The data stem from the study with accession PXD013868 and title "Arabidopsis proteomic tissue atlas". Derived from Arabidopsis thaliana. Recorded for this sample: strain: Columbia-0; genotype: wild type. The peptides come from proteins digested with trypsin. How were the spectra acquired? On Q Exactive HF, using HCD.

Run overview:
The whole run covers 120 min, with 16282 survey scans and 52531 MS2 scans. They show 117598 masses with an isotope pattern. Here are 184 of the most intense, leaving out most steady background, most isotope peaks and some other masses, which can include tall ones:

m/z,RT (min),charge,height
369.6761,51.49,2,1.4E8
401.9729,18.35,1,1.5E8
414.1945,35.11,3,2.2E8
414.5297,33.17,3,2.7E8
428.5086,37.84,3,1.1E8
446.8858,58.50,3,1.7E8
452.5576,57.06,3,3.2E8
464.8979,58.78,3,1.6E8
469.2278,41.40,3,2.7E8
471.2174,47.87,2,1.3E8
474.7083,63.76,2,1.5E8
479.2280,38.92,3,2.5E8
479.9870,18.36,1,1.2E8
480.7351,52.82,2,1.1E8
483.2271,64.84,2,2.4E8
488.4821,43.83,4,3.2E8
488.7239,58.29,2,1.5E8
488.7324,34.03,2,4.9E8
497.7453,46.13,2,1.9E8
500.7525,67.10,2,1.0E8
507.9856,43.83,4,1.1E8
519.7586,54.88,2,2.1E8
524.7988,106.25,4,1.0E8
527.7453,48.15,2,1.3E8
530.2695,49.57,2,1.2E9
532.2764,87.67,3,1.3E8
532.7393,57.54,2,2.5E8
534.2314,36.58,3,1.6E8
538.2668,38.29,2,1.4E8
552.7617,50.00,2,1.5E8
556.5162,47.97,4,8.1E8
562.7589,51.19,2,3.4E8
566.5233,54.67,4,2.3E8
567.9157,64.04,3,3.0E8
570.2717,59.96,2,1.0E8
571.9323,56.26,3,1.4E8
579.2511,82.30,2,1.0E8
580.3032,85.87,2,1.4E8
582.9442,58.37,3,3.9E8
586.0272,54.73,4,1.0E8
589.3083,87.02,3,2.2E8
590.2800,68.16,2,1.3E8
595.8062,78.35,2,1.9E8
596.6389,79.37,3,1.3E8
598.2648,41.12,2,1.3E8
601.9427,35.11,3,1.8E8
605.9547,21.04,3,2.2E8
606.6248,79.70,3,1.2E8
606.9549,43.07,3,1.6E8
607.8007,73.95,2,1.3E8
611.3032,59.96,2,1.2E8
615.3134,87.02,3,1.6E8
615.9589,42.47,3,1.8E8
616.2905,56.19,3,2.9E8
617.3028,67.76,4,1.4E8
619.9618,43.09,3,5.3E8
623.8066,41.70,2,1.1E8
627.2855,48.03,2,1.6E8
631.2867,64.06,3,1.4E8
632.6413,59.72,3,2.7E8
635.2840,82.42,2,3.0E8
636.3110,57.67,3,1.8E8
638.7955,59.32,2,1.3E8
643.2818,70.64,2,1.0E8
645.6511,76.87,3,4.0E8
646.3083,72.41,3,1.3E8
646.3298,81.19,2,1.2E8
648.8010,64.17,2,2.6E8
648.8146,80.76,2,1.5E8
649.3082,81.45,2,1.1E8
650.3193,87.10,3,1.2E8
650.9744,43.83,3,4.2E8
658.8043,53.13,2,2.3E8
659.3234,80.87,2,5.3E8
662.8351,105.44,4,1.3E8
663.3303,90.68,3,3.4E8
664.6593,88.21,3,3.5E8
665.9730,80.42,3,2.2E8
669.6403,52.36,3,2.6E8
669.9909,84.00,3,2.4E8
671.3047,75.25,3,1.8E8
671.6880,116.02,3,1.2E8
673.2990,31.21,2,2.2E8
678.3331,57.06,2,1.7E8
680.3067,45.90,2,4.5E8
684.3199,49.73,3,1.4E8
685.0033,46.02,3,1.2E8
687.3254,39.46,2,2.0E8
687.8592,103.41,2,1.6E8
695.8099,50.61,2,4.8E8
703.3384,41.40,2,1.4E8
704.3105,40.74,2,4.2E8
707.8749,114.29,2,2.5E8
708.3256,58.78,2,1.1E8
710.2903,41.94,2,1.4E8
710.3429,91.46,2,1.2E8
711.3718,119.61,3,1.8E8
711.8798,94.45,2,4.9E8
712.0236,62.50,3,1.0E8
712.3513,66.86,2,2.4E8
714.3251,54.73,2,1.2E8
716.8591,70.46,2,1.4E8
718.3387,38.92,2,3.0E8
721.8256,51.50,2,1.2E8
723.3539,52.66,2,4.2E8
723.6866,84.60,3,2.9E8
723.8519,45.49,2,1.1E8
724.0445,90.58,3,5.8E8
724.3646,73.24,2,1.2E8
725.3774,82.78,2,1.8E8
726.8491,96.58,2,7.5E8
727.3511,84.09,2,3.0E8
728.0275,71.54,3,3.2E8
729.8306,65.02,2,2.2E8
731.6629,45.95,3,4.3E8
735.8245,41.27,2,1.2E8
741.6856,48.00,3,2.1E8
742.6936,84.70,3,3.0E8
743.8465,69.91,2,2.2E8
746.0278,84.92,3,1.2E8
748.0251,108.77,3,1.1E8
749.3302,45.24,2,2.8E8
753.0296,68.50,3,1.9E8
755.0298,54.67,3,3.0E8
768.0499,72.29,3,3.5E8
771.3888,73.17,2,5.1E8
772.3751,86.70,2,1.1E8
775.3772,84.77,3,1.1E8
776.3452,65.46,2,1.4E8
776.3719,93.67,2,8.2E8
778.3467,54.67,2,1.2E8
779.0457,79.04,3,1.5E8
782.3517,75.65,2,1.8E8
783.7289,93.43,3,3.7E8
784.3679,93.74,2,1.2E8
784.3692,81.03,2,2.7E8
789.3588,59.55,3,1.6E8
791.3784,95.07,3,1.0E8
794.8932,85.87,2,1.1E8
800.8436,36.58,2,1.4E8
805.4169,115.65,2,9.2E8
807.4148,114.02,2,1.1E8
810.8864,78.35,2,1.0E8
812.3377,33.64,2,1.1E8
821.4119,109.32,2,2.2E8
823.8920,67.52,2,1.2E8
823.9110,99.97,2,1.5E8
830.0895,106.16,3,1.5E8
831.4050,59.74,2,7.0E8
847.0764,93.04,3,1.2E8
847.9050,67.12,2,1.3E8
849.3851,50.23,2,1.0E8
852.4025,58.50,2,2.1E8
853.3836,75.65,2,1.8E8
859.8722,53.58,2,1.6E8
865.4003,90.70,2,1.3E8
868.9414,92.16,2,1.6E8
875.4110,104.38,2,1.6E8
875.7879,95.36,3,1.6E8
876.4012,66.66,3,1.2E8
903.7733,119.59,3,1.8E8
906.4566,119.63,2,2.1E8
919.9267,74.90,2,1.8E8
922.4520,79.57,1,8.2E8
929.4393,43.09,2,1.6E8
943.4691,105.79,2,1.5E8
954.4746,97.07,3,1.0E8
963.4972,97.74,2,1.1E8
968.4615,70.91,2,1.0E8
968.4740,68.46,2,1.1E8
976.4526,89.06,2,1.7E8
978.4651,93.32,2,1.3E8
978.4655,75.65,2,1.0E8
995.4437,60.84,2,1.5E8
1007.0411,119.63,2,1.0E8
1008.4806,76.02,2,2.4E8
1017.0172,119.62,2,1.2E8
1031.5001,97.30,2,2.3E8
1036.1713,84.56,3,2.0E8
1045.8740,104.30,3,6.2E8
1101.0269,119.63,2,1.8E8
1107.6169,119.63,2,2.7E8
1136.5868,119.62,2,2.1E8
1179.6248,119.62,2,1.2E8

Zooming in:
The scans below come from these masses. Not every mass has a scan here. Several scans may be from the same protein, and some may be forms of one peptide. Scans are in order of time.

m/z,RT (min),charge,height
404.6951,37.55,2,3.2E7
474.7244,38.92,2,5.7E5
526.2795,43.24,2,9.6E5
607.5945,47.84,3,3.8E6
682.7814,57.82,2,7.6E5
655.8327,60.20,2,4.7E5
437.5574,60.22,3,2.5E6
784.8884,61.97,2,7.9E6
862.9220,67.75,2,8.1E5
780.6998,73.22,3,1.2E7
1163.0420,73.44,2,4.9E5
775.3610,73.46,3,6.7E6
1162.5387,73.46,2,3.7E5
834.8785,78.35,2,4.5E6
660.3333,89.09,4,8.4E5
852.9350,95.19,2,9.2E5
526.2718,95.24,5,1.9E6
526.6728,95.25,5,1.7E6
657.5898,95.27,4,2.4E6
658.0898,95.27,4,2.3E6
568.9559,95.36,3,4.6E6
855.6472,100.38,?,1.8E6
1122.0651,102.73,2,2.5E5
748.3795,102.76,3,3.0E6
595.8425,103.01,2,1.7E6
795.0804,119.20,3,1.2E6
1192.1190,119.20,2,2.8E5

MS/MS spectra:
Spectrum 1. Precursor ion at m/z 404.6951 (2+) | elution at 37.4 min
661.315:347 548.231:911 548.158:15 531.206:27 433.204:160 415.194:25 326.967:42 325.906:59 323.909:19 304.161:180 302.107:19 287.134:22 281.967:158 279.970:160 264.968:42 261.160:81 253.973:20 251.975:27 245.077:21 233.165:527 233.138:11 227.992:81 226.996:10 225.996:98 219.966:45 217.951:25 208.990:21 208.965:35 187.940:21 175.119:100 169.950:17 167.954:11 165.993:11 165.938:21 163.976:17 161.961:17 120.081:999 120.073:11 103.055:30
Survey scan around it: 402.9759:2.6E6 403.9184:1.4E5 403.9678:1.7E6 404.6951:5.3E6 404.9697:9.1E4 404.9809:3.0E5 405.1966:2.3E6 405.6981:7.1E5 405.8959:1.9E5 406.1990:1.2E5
Hits:
* EVFGDNK, 0.45
Assigned peaks: 120.081 -> imm. F, 261.160 -> y2, 415.194 -> b4-H2O, 433.204 -> b4, 548.231 -> b5

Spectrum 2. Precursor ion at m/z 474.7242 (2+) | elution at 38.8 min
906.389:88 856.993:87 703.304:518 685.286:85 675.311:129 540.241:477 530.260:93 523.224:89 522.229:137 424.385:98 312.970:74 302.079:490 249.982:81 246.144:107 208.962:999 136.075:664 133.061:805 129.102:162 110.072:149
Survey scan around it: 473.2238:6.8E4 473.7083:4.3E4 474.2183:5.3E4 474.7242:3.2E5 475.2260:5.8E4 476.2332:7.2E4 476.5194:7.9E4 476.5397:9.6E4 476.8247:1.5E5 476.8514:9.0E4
Hits:
* HSDTVYIN, 0.90
Assigned peaks: 110.072 -> imm. H, 133.061 -> y1, 136.075 -> imm. Y, 246.144 -> y2, 522.229 -> b5-H2O, 540.241 -> b5, 675.311 -> a6, 685.286 -> b6-H2O, 703.304 -> b6

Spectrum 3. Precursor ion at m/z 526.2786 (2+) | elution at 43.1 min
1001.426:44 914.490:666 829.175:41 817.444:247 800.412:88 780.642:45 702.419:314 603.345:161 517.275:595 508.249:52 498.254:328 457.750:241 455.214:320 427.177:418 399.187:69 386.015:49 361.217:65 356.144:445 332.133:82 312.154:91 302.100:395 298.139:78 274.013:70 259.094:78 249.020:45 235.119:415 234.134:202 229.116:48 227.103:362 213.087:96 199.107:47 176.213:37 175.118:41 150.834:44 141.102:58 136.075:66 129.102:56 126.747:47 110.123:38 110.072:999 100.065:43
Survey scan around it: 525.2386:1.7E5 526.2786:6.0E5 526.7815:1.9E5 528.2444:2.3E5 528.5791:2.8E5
Hits:
* HPDVLESVR, 0.99
Assigned peaks: 110.072 -> imm. H, 175.118 -> y1, 213.087 -> internal-PD, 235.119 -> b2, 312.154 -> internal-PDV, 332.133 -> b3-H2O, 361.217 -> y3, 457.750 -> y8(2+), 517.275 -> prec-H2O(2+), 603.345 -> y5, 702.419 -> y6, 800.412 -> y7-NH3, 817.444 -> y7, 914.490 -> y8

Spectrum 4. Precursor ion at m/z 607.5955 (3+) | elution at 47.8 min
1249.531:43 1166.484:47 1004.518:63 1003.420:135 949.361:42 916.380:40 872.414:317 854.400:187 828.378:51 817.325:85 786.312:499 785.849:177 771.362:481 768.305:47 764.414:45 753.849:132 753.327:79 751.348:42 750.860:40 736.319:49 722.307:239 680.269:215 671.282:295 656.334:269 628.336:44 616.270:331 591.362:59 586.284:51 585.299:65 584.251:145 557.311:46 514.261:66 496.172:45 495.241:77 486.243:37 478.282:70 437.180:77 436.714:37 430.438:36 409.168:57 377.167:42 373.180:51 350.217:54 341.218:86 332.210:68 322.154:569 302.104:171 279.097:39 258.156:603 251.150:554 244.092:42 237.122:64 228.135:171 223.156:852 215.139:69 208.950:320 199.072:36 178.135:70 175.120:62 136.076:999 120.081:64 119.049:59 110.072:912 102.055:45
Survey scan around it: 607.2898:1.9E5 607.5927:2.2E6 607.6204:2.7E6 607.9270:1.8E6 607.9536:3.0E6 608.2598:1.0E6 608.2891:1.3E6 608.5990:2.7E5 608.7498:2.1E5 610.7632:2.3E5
Hits:
* VREEAADTYDSFDM[Oxidation]R, 0.99
Assigned peaks: 102.055 -> imm. E, 120.081 -> imm. F, 136.076 -> imm. Y, 175.120 -> y1, 258.156 -> y2-CH4SO, 322.154 -> y2, 373.180 -> y3-CH4SO, 436.714 -> b8(2+), 437.180 -> y3, 514.261 -> b4, 584.251 -> y4, 585.299 -> b5, 656.334 -> b6, 671.282 -> y5, 722.307 -> y6-CH4SO, 768.305 -> y6-H2O, 771.362 -> b7, 786.312 -> y6, 854.400 -> b8-H2O, 872.414 -> b8, 949.361 -> y7
Probably co-isolated: HIVQLYSYHGGEDM[Oxidation]R, 3+, precursor 607.62. Ions: 251.150 -> b2, 350.217 -> b3, 591.362 -> b5, 680.269 -> y6, 817.325 -> y7, 1004.518 -> b8

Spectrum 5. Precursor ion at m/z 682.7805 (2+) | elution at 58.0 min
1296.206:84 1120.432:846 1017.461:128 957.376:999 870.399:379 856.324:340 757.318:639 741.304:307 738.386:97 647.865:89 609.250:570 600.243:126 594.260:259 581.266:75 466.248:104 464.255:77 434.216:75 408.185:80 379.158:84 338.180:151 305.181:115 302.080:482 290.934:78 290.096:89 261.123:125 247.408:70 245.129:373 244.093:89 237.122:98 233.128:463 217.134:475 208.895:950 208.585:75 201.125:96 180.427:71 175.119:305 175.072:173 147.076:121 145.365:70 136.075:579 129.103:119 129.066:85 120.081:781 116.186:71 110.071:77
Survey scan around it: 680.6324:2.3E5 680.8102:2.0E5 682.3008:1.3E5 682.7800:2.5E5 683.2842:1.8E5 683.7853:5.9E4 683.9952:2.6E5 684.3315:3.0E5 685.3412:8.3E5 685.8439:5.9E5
Hits:
* FPYTDC[Carbamidomethyl]DAYGR, 0.99
Assigned peaks: 120.081 -> imm. F, 136.075 -> imm. Y, 175.119 -> y1, 217.134 -> a2, 233.128 -> internal-PY-CO, 245.129 -> b2, 261.123 -> internal-PY, 408.185 -> b3, 466.248 -> y4, 581.266 -> y5, 600.243 -> y10-H2O(2+), 609.250 -> y10(2+), 741.304 -> y6, 856.324 -> y7, 957.376 -> y8, 1120.432 -> y9
Probably co-isolated: SSDGFLYC[Carbamidomethyl]EGTK, 2+, precursor 682.30. Ions: 175.072 -> b2, 290.096 -> b3, 305.181 -> y3, 594.260 -> y5, 757.318 -> y6, 870.399 -> y7

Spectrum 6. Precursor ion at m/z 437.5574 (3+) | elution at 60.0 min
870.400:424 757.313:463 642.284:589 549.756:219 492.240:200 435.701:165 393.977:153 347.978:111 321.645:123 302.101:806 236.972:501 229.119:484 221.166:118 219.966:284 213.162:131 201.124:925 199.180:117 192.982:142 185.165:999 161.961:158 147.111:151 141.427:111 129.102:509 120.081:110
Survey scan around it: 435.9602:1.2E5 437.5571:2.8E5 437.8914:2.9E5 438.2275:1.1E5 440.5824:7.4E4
Hits:
* LVDLLDHENDK, 0.99
Assigned peaks: 129.102 -> y1-H2O, 147.111 -> y1, 185.165 -> a2, 201.124 -> internal-DL-CO, 213.162 -> b2, 229.119 -> internal-DL, 321.645 -> y5(2+), 435.701 -> y7(2+), 492.240 -> y8(2+), 549.756 -> y9(2+), 642.284 -> y5, 757.313 -> y6, 870.400 -> y7

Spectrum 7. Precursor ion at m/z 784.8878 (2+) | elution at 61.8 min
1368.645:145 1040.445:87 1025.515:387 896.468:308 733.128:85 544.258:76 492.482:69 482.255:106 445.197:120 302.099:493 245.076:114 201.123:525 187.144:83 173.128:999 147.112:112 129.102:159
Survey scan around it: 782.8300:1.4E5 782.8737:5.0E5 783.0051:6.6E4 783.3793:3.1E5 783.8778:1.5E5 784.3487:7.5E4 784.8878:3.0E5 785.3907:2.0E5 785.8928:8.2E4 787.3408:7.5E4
Hits:
* TVEDVETVDVYTAK, 0.90
Assigned peaks: 129.102 -> y1-H2O, 147.112 -> y1, 173.128 -> a2, 201.123 -> b2, 245.076 -> internal-ED, 445.197 -> b4, 482.255 -> y4, 544.258 -> b5, 896.468 -> y8, 1025.515 -> y9, 1368.645 -> y12

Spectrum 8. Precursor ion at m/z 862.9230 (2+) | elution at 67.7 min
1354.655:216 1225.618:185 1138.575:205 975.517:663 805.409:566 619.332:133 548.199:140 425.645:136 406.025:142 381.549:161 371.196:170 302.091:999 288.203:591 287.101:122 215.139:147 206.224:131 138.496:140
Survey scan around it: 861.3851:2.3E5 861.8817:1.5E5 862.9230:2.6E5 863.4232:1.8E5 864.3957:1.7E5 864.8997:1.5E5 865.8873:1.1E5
Hits:
* LEQESYGLTTAEDIR, 0.90
Assigned peaks: 215.139 -> a2, 288.203 -> y2, 371.196 -> b3, 805.409 -> y7, 975.517 -> y9, 1138.575 -> y10, 1225.618 -> y11, 1354.655 -> y12

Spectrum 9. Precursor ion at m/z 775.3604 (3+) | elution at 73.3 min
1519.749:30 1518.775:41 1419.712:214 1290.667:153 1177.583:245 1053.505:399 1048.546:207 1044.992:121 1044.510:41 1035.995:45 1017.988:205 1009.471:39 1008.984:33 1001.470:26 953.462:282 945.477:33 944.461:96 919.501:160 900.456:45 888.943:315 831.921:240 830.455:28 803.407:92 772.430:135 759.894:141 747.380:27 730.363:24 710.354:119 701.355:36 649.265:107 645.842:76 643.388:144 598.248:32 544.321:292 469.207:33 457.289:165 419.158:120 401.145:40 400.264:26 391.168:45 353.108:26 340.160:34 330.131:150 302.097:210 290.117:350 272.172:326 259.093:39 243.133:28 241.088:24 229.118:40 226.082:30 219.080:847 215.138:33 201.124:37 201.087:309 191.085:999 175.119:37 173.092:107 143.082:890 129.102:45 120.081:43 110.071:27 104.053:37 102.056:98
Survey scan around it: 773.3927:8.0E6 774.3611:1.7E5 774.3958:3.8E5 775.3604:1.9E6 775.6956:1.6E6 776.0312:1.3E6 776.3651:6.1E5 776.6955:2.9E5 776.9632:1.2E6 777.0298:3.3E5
Hits:
* SMAEENGSVELEEFEVSGKPR, 0.99
Assigned peaks: 102.056 -> imm. E, 104.053 -> imm. M, 120.081 -> imm. F, 173.092 -> internal-AE-CO, 175.119 -> y1, 191.085 -> a2, 201.087 -> internal-AE, 201.124 -> internal-VE-CO, 215.138 -> internal-EL-CO, 219.080 -> b2, 229.118 -> internal-VE, 243.133 -> internal-EL, 259.093 -> internal-EE, 272.172 -> y2, 290.117 -> b3, 330.131 -> internal-AEE, 391.168 -> a4, 400.264 -> y3, 401.145 -> b4-H2O, 419.158 -> b4, 457.289 -> y4, 544.321 -> y5, 643.388 -> y6, 645.842 -> y11(2+), 701.355 -> y12-H2O(2+), 710.354 -> y12(2+), 759.894 -> y13(2+), 772.430 -> y7, 803.407 -> y14(2+), 831.921 -> y15(2+), 888.943 -> y16(2+), 919.501 -> y8, 944.461 -> y17-H2O(2+), 953.462 -> y17(2+), 1008.984 -> y18-H2O(2+), 1009.471 -> y18-NH3(2+), 1017.988 -> y18(2+), 1044.510 -> y19-H2O(2+), 1044.992 -> y19-NH3(2+), 1048.546 -> y9, 1053.505 -> y19(2+), 1177.583 -> y10, 1290.667 -> y11, 1419.712 -> y12, 1518.775 -> y13

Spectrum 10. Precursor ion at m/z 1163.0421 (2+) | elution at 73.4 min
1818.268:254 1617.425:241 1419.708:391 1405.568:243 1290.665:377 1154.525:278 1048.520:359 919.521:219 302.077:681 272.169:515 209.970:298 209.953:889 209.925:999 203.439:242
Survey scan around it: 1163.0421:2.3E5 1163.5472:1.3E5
Hits:
* SMAEENGSVELEEFEVSGKPR isolated at M+1, 0.60
Assigned peaks: 272.169 -> y2, 1290.665 -> y11, 1405.568 -> b13, 1419.708 -> y12

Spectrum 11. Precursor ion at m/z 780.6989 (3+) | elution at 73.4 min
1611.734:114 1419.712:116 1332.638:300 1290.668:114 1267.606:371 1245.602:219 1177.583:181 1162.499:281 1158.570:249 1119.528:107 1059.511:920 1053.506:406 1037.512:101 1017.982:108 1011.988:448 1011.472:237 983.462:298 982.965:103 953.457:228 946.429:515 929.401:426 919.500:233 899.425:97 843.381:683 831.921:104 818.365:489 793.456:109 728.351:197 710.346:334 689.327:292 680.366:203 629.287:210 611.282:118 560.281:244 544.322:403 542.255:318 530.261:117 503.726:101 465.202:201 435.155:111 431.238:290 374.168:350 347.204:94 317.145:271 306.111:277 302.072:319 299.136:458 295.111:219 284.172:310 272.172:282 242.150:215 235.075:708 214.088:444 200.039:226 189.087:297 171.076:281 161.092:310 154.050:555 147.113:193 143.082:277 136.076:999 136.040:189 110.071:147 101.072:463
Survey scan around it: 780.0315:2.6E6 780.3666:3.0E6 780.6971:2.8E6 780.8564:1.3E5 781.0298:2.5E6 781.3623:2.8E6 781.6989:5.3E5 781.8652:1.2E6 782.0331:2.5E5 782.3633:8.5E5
Against scan 9, the neutral mass is about 16.02 Da heavier. Recurring here: that scan's y8, y10, y11, y12, y15(2+), y17(2+), y18(2+) and y19(2+).
Hits:
* SM[Oxidation]AEENGSVELEEFEVSGKPR, 0.90
Assigned peaks: 171.076 -> b2-CH4SO, 235.075 -> b2, 272.172 -> y2, 306.111 -> b3, 435.155 -> b4, 544.322 -> y5, 831.921 -> y15(2+), 919.500 -> y8, 953.457 -> y17(2+), 1017.982 -> y18(2+), 1053.506 -> y19(2+), 1177.583 -> y10, 1290.668 -> y11, 1419.712 -> y12

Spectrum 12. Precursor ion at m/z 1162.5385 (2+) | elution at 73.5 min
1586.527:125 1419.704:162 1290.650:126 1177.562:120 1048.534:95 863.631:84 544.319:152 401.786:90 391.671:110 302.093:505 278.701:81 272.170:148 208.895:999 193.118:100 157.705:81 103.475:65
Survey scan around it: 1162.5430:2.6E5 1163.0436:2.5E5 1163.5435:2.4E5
The same neutral mass as scan 9, in a different charge state and at about the same time. The peaks in common include that scan's y2, y5, y9, y10, y11 and y12.
Hits:
* SMAEENGSVELEEFEVSGKPR, 0.90
Assigned peaks: 272.170 -> y2, 544.319 -> y5, 1048.534 -> y9, 1177.562 -> y10, 1290.650 -> y11, 1419.704 -> y12

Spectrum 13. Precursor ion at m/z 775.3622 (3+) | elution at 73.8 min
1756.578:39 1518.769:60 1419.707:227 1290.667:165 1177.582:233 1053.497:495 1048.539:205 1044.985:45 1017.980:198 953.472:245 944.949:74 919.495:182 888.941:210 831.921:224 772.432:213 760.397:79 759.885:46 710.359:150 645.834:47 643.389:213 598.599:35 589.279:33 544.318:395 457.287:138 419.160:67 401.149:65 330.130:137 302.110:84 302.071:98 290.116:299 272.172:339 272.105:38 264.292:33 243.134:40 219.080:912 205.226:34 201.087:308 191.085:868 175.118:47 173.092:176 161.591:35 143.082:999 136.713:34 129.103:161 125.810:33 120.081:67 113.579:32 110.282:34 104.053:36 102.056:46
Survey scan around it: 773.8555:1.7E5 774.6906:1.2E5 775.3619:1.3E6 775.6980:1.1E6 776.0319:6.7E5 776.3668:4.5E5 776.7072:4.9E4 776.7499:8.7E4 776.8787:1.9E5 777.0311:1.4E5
Same neutral mass as scan 12, at another charge and at about the same time. Shared peaks include that scan's y2, y5, y9, y10, y11 and y12.
Hits:
* SMAEENGSVELEEFEVSGKPR, 0.99
Assigned peaks: 102.056 -> imm. E, 104.053 -> imm. M, 120.081 -> imm. F, 173.092 -> internal-AE-CO, 175.118 -> y1, 191.085 -> a2, 201.087 -> internal-AE, 219.080 -> b2, 243.134 -> internal-EL, 272.105 -> b3-H2O, 272.172 -> y2, 290.116 -> b3, 330.130 -> internal-AEE, 401.149 -> b4-H2O, 419.160 -> b4, 457.287 -> y4, 544.318 -> y5, 643.389 -> y6, 645.834 -> y11(2+), 710.359 -> y12(2+), 759.885 -> y13(2+), 772.432 -> y7, 831.921 -> y15(2+), 888.941 -> y16(2+), 919.495 -> y8, 944.949 -> y17-NH3(2+), 953.472 -> y17(2+), 1017.980 -> y18(2+), 1044.985 -> y19-NH3(2+), 1048.539 -> y9, 1053.497 -> y19(2+), 1177.582 -> y10, 1290.667 -> y11, 1419.707 -> y12, 1518.769 -> y13

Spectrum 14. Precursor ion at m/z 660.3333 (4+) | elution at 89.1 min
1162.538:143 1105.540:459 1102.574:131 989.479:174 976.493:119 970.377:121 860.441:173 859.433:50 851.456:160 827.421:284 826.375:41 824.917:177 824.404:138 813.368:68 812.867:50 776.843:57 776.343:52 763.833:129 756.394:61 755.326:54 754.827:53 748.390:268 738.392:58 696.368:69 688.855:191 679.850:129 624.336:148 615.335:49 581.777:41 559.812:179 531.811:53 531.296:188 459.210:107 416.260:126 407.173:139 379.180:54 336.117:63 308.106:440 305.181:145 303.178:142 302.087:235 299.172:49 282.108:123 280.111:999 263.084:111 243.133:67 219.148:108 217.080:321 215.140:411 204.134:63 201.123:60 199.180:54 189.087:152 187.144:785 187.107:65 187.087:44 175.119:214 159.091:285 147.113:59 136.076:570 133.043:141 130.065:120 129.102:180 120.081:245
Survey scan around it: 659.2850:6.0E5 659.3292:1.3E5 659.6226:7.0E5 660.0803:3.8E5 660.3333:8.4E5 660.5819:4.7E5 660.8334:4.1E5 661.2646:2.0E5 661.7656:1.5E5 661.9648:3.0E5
Hits:
* LLNHFMAYGDVEEGPLGFDKVTGK isolated at M+1, 0.99
Assigned peaks: 120.081 -> imm. F, 129.102 -> y1-H2O, 136.076 -> imm. Y, 147.113 -> y1, 187.107 -> y2-NH3, 199.180 -> a2, 204.134 -> y2, 305.181 -> y3, 336.117 -> internal-YGD, 531.296 -> y10(2+), 559.812 -> y11(2+), 581.777 -> b10(2+), 615.335 -> y12-H2O(2+), 624.336 -> y12(2+), 679.850 -> y13-H2O(2+), 688.855 -> y13(2+), 738.392 -> y14(2+), 756.394 -> b6, 824.404 -> y16(2+), 827.421 -> b7, 851.456 -> y8, 1162.538 -> b10

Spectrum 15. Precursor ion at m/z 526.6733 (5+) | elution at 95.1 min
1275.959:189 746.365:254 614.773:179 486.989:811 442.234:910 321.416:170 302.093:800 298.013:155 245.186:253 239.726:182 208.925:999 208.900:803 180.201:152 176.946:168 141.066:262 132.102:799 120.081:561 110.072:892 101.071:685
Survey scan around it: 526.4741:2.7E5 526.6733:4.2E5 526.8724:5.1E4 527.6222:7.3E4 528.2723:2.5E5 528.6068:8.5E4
Hits:
* ADDQHAPDIHQLLTQLHHPSQLL isolated at M+2, 0.60
Assigned peaks: 101.071 -> imm. Q, 110.072 -> imm. H, 132.102 -> y1, 245.186 -> y2, 302.093 -> b3, 614.773 -> b11(2+)

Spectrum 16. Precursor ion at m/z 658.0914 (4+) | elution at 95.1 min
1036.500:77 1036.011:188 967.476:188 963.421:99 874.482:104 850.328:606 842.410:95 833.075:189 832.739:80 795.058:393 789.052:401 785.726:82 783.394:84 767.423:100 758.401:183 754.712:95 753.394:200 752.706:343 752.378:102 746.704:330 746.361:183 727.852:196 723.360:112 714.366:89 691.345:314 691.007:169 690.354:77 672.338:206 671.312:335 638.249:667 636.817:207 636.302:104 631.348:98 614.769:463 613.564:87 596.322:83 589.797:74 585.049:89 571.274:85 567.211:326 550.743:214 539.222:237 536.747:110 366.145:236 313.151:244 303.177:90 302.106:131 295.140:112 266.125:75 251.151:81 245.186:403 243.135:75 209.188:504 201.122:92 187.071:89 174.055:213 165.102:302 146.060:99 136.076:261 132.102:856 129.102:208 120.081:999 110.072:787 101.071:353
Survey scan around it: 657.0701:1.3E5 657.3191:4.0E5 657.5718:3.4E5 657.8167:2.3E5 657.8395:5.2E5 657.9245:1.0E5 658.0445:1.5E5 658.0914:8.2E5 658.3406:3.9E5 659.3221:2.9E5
Hits:
* ADDQHAPDIHQLLTQLHHPSQLL isolated at M+2, 0.98
Assigned peaks: 101.071 -> imm. Q, 110.072 -> imm. H, 132.102 -> y1, 187.071 -> b2, 245.186 -> y2, 251.151 -> internal-IH, 266.125 -> internal-QH, 295.140 -> internal-PSQ-H2O, 313.151 -> internal-PSQ, 539.222 -> a5, 550.743 -> b10(2+), 567.211 -> b5, 614.769 -> b11(2+), 638.249 -> b6, 671.312 -> b12(2+), 691.007 -> b18(3+), 691.345 -> b18(3+) isotope, 723.360 -> b19(3+), 727.852 -> b13(2+), 752.378 -> b20(3+), 752.706 -> b20(3+) isotope, 795.058 -> b21(3+), 832.739 -> b22(3+), 833.075 -> b22(3+) isotope, 842.410 -> b15(2+), 850.328 -> b8, 963.421 -> b9, 967.476 -> b17(2+), 1036.011 -> b18(2+)

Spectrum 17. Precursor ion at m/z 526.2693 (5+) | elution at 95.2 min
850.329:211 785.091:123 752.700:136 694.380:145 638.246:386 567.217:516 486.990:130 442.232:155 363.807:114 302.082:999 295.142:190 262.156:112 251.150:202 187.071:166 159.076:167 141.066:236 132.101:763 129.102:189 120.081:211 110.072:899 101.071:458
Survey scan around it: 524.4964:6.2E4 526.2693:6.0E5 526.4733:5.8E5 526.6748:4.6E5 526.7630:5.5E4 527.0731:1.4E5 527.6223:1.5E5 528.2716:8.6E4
Hits:
* ADDQHAPDIHQLLTQLHHPSQLL, 0.90
Assigned peaks: 101.071 -> imm. Q, 110.072 -> imm. H, 132.101 -> y1, 159.076 -> a2, 187.071 -> b2, 251.150 -> internal-IH, 567.217 -> b5, 638.246 -> b6, 694.380 -> y6, 850.329 -> b8

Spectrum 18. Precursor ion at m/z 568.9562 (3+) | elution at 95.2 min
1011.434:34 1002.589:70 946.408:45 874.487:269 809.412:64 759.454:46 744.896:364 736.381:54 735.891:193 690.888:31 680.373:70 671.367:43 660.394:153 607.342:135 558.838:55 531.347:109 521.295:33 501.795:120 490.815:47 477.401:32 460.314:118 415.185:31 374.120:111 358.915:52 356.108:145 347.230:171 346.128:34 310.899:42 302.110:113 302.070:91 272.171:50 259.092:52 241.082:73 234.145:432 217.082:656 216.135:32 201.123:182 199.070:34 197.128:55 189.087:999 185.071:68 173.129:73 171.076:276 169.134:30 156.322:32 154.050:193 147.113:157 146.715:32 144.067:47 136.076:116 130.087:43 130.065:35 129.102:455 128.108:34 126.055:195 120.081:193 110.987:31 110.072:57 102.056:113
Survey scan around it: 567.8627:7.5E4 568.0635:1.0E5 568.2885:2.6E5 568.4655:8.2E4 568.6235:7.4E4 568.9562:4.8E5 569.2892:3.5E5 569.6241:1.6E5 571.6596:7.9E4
Hits:
* SEEEDLKDVEALLSK, 0.99
Assigned peaks: 102.056 -> imm. E, 129.102 -> y1-H2O, 130.087 -> y1-NH3, 147.113 -> y1, 173.129 -> internal-LS-CO, 189.087 -> a2, 199.070 -> b2-H2O, 201.123 -> internal-LS, 216.135 -> y2-H2O, 217.082 -> b2, 234.145 -> y2, 241.082 -> internal-EE-H2O, 259.092 -> internal-EE, 346.128 -> b3, 347.230 -> y3, 356.108 -> internal-EED-H2O, 374.120 -> internal-EED, 415.185 -> internal-DVEA, 460.314 -> y4, 501.795 -> y9(2+), 531.347 -> y5, 607.342 -> y11-NH3(2+), 660.394 -> y6, 671.367 -> y12-H2O(2+), 680.373 -> y12(2+), 735.891 -> y13-H2O(2+), 736.381 -> y13-NH3(2+), 744.896 -> y13(2+), 759.454 -> y7, 809.412 -> y14(2+), 874.487 -> y8, 946.408 -> b8, 1002.589 -> y9

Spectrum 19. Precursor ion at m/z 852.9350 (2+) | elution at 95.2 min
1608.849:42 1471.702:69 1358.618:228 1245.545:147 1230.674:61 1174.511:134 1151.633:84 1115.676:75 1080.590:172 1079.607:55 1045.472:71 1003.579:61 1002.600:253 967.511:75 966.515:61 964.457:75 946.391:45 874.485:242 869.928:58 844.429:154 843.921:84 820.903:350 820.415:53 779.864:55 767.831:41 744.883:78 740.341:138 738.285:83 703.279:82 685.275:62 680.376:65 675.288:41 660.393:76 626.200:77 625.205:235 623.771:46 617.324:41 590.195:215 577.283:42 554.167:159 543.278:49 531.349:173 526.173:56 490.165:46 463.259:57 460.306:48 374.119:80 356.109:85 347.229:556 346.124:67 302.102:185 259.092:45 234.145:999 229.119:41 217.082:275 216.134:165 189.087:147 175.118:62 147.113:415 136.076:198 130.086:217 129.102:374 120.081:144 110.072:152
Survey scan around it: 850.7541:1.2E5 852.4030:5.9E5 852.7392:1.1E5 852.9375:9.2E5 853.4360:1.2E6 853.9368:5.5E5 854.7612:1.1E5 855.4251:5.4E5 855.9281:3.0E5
The same neutral mass as scan 18, at another charge and at about the same time. Recurring here: that scan's y3, y4, y5, y6, y8, y9, y12(2+) and y13(2+).
Hits:
* SEEEDLKDVEALLSK, 0.90
Assigned peaks: 129.102 -> y1-H2O, 130.086 -> y1-NH3, 147.113 -> y1, 189.087 -> a2, 216.134 -> y2-H2O, 217.082 -> b2, 229.119 -> internal-DL, 234.145 -> y2, 259.092 -> internal-EE, 346.124 -> b3, 347.229 -> y3, 356.109 -> internal-EED-H2O, 374.119 -> internal-EED, 460.306 -> y4, 531.349 -> y5, 590.195 -> b5, 660.393 -> y6, 680.376 -> y12(2+), 685.275 -> b6-H2O, 703.279 -> b6, 744.883 -> y13(2+), 779.864 -> b14(2+), 843.921 -> prec-H2O(2+), 844.429 -> prec-NH3(2+), 874.485 -> y8, 946.391 -> b8, 1002.600 -> y9, 1045.472 -> b9, 1115.676 -> y10, 1174.511 -> b10, 1230.674 -> y11, 1245.545 -> b11, 1358.618 -> b12, 1471.702 -> b13

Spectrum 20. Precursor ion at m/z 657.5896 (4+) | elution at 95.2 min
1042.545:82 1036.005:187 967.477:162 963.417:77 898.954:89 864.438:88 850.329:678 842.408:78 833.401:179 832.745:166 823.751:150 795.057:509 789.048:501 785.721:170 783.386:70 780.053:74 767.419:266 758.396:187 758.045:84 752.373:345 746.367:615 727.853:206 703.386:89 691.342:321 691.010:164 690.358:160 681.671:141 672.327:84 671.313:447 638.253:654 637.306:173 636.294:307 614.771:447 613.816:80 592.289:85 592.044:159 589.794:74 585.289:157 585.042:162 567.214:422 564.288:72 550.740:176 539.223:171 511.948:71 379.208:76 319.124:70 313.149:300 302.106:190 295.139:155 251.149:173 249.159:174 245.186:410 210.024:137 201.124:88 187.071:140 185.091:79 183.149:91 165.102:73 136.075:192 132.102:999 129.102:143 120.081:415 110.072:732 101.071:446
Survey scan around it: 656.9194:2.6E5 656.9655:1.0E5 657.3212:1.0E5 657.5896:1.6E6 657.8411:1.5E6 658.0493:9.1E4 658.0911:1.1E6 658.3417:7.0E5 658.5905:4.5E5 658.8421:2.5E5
Same neutral mass as scan 17, in a different charge state and at about the same time. Recurring here: scan 17's b2, b5, b6, b8 and y1.
Hits:
* ADDQHAPDIHQLLTQLHHPSQLL, 0.99
Assigned peaks: 101.071 -> imm. Q, 110.072 -> imm. H, 132.102 -> y1, 185.091 -> internal-PS, 187.071 -> b2, 245.186 -> y2, 251.149 -> internal-IH, 295.139 -> internal-PSQ-H2O, 313.149 -> internal-PSQ, 379.208 -> internal-IHQ, 539.223 -> a5, 550.740 -> b10(2+), 567.214 -> b5, 614.771 -> b11(2+), 638.253 -> b6, 671.313 -> b12(2+), 691.010 -> b18(3+), 691.342 -> b18(3+) isotope, 727.853 -> b13(2+), 752.373 -> b20(3+), 795.057 -> b21(3+), 832.745 -> b22(3+), 833.401 -> b15-H2O(2+), 842.408 -> b15(2+), 850.329 -> b8, 898.954 -> b16(2+), 963.417 -> b9, 967.477 -> b17(2+), 1036.005 -> b18(2+)

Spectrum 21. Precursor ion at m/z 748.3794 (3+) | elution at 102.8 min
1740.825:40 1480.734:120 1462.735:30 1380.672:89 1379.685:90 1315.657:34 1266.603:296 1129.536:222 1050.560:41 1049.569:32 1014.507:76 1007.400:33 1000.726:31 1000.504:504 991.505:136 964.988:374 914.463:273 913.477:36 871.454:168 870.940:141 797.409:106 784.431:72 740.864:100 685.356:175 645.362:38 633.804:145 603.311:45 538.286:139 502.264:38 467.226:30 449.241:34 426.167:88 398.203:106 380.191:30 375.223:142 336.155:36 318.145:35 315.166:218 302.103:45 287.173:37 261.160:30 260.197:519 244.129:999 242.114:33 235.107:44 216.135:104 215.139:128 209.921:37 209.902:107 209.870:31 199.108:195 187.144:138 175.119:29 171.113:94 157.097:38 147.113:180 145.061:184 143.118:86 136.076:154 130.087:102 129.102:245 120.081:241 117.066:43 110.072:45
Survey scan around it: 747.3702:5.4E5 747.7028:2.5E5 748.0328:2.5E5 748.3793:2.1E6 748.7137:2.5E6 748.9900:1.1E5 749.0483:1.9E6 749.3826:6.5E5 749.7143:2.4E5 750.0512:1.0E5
Hits:
* SGVATSFLTLHDTEVFYDLK, 0.99
Assigned peaks: 110.072 -> imm. H, 117.066 -> a2, 120.081 -> imm. F, 129.102 -> y1-H2O, 130.087 -> y1-NH3, 136.076 -> imm. Y, 143.118 -> internal-VA-CO, 145.061 -> b2, 147.113 -> y1, 157.097 -> internal-GV, 171.113 -> internal-VA, 187.144 -> internal-LT-CO, 215.139 -> internal-LT, 216.135 -> a3, 235.107 -> internal-SF, 244.129 -> b3, 260.197 -> y2, 261.160 -> internal-FL, 287.173 -> a4, 315.166 -> b4, 318.145 -> internal-TSF-H2O, 336.155 -> internal-TSF, 375.223 -> y3, 398.203 -> b5-H2O, 426.167 -> internal-FYD, 449.241 -> internal-TSFL, 467.226 -> internal-TLHD, 538.286 -> y4, 633.804 -> y10(2+), 685.356 -> y5, 740.864 -> y12(2+), 784.431 -> y6, 797.409 -> y13(2+), 870.940 -> y14(2+), 913.477 -> y7, 914.463 -> y15(2+), 964.988 -> y16(2+), 991.505 -> y17-H2O(2+), 1000.504 -> y17(2+), 1014.507 -> y8, 1129.536 -> y9, 1266.603 -> y10, 1379.685 -> y11, 1462.735 -> y12-H2O, 1480.734 -> y12

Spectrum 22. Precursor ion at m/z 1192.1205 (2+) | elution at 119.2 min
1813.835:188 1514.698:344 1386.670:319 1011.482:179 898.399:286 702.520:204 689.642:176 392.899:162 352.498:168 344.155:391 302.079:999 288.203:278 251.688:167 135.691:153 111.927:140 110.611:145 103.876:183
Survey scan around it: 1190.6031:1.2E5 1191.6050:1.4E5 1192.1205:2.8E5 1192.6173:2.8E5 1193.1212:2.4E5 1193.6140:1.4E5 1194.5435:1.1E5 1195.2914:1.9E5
Hits:
* NSAAIISLVQFVEIHENDDLR, 0.90
Assigned peaks: 288.203 -> y2, 344.155 -> b4, 898.399 -> y7, 1011.482 -> y8, 1386.670 -> y11, 1514.698 -> y12

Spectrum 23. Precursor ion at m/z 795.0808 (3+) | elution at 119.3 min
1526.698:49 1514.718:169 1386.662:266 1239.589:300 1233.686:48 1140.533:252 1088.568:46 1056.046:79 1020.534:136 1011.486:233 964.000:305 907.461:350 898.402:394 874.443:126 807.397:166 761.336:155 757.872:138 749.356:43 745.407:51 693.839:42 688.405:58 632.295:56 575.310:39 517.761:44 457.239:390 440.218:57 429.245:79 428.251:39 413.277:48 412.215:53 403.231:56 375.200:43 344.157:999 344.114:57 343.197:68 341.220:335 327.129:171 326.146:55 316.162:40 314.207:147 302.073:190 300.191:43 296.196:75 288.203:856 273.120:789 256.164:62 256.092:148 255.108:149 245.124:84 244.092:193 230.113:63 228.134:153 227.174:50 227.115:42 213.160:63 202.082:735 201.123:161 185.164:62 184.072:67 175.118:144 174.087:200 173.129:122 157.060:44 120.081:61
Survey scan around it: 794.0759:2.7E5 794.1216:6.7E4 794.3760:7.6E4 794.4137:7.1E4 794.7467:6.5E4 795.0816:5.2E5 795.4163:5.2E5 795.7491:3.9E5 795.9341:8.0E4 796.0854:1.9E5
The same neutral mass as scan 22, in a different charge state and at about the same time. Shared peaks include scan 22's b4, y2, y7, y8, y11 and y12.
Hits:
* NSAAIISLVQFVEIHENDDLR, 0.99
Assigned peaks: 120.081 -> imm. F, 173.129 -> internal-IS-CO, 174.087 -> a2, 175.118 -> y1, 184.072 -> b2-H2O, 185.164 -> internal-LV-CO, 201.123 -> internal-IS, 202.082 -> b2, 213.160 -> internal-LV, 227.174 -> internal-II, 228.134 -> internal-VQ, 230.113 -> internal-SAA, 244.092 -> internal-EN, 245.124 -> a3, 255.108 -> b3-H2O, 256.092 -> b3-NH3, 256.164 -> internal-AAI, 273.120 -> b3, 288.203 -> y2, 296.196 -> internal-IIS-H2O, 300.191 -> internal-SLV, 314.207 -> internal-IIS, 316.162 -> a4, 326.146 -> b4-H2O, 327.129 -> b4-NH3, 341.220 -> internal-LVQ, 343.197 -> internal-SAAI, 344.157 -> b4, 375.200 -> internal-VQF, 403.231 -> y3, 413.277 -> internal-ISLV, 428.251 -> internal-SLVQ, 429.245 -> a5, 440.218 -> b5-NH3, 457.239 -> b5, 632.295 -> y5, 693.839 -> y11(2+), 749.356 -> y12-NH3(2+), 757.872 -> y12(2+), 761.336 -> y6, 807.397 -> y13(2+), 898.402 -> y7, 907.461 -> y15(2+), 964.000 -> y16(2+), 1011.486 -> y8, 1020.534 -> y17(2+), 1056.046 -> y18(2+), 1140.533 -> y9, 1239.589 -> y10, 1386.662 -> y11, 1514.718 -> y12

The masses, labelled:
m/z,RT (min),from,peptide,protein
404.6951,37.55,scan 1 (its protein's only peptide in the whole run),EVFGDNK (only a guess),"CHX3 (or a close relative), if the peptide is right (rests on one peptide)"
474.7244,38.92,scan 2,HSDTVYIN,RH21
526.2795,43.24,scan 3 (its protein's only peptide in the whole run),HPDVLESVR,UBA2C (rests on one peptide)
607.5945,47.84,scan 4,VREEAADTYDSFDM[Oxidation]R,RH21
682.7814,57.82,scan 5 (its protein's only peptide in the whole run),FPYTDC[Carbamidomethyl]DAYGR,At1g11330 (rests on one peptide)
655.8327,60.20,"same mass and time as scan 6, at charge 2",LVDLLDHENDK,PUB43
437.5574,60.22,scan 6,LVDLLDHENDK,PUB43
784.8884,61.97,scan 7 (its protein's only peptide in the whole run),TVEDVETVDVYTAK,HAC1 (rests on one peptide)
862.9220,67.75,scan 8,LEQESYGLTTAEDIR,DALL4
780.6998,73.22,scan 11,SM[Oxidation]AEENGSVELEEFEVSGKPR,MTA
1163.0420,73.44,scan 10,SMAEENGSVELEEFEVSGKPR isolated at M+1 (uncertain),"MTA, if the peptide is right"
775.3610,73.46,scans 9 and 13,SMAEENGSVELEEFEVSGKPR,MTA
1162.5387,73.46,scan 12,SMAEENGSVELEEFEVSGKPR,MTA
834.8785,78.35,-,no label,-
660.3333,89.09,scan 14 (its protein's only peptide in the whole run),LLNHFMAYGDVEEGPLGFDKVTGK isolated at M+1,UBA2C (rests on one peptide)
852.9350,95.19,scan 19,SEEEDLKDVEALLSK,MTA
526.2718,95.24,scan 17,ADDQHAPDIHQLLTQLHHPSQLL,DALL4
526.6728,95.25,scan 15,ADDQHAPDIHQLLTQLHHPSQLL isolated at M+2 (uncertain),"DALL4, if the peptide is right"
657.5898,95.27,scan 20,ADDQHAPDIHQLLTQLHHPSQLL,DALL4
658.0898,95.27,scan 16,ADDQHAPDIHQLLTQLHHPSQLL isolated at M+2,DALL4
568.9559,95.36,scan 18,SEEEDLKDVEALLSK,MTA
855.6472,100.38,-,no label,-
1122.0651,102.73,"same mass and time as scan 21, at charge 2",SGVATSFLTLHDTEVFYDLK,RH21
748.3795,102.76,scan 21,SGVATSFLTLHDTEVFYDLK,RH21
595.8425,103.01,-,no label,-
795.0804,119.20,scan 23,NSAAIISLVQFVEIHENDDLR,PUB43
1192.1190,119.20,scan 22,NSAAIISLVQFVEIHENDDLR,PUB43

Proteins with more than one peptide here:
- Scans 2, 4 and 21: 3 peptides of DEAD-box ATP-dependent RNA helicase 21 (RH21, P93008). These scans cover residues 260-274, 673-692 and 726-733 of its 733 residues.
- Scans 3 and 14: 2 peptides of UBP1-associated protein 2C (UBA2C, Q9LKA4). These scans cover residues 57-65 and 183-206 of its 404 residues.
- Scans 6, 22 and 23: 2 peptides of U-box domain-containing protein 43 (PUB43, Q9SFX2). These scans cover residues 452-472 and 687-697 of its 811 residues.
- Scans 8, 16, 17 and 20: 2 peptides of Phospholipase A1-Igamma1, chloroplastic (DALL4, Q941F1). These scans cover residues 59-73 and 493-515 of its 515 residues. Scan 15 may belong here too.
- Scans 9, 11, 12, 13, 18 and 19: 2 peptides of N(6)-adenosine-methyltransferase MT-A70-like (MTA, O82486). These scans cover residues 181-201 and 312-326 of its 685 residues. Scan 10 may belong here too.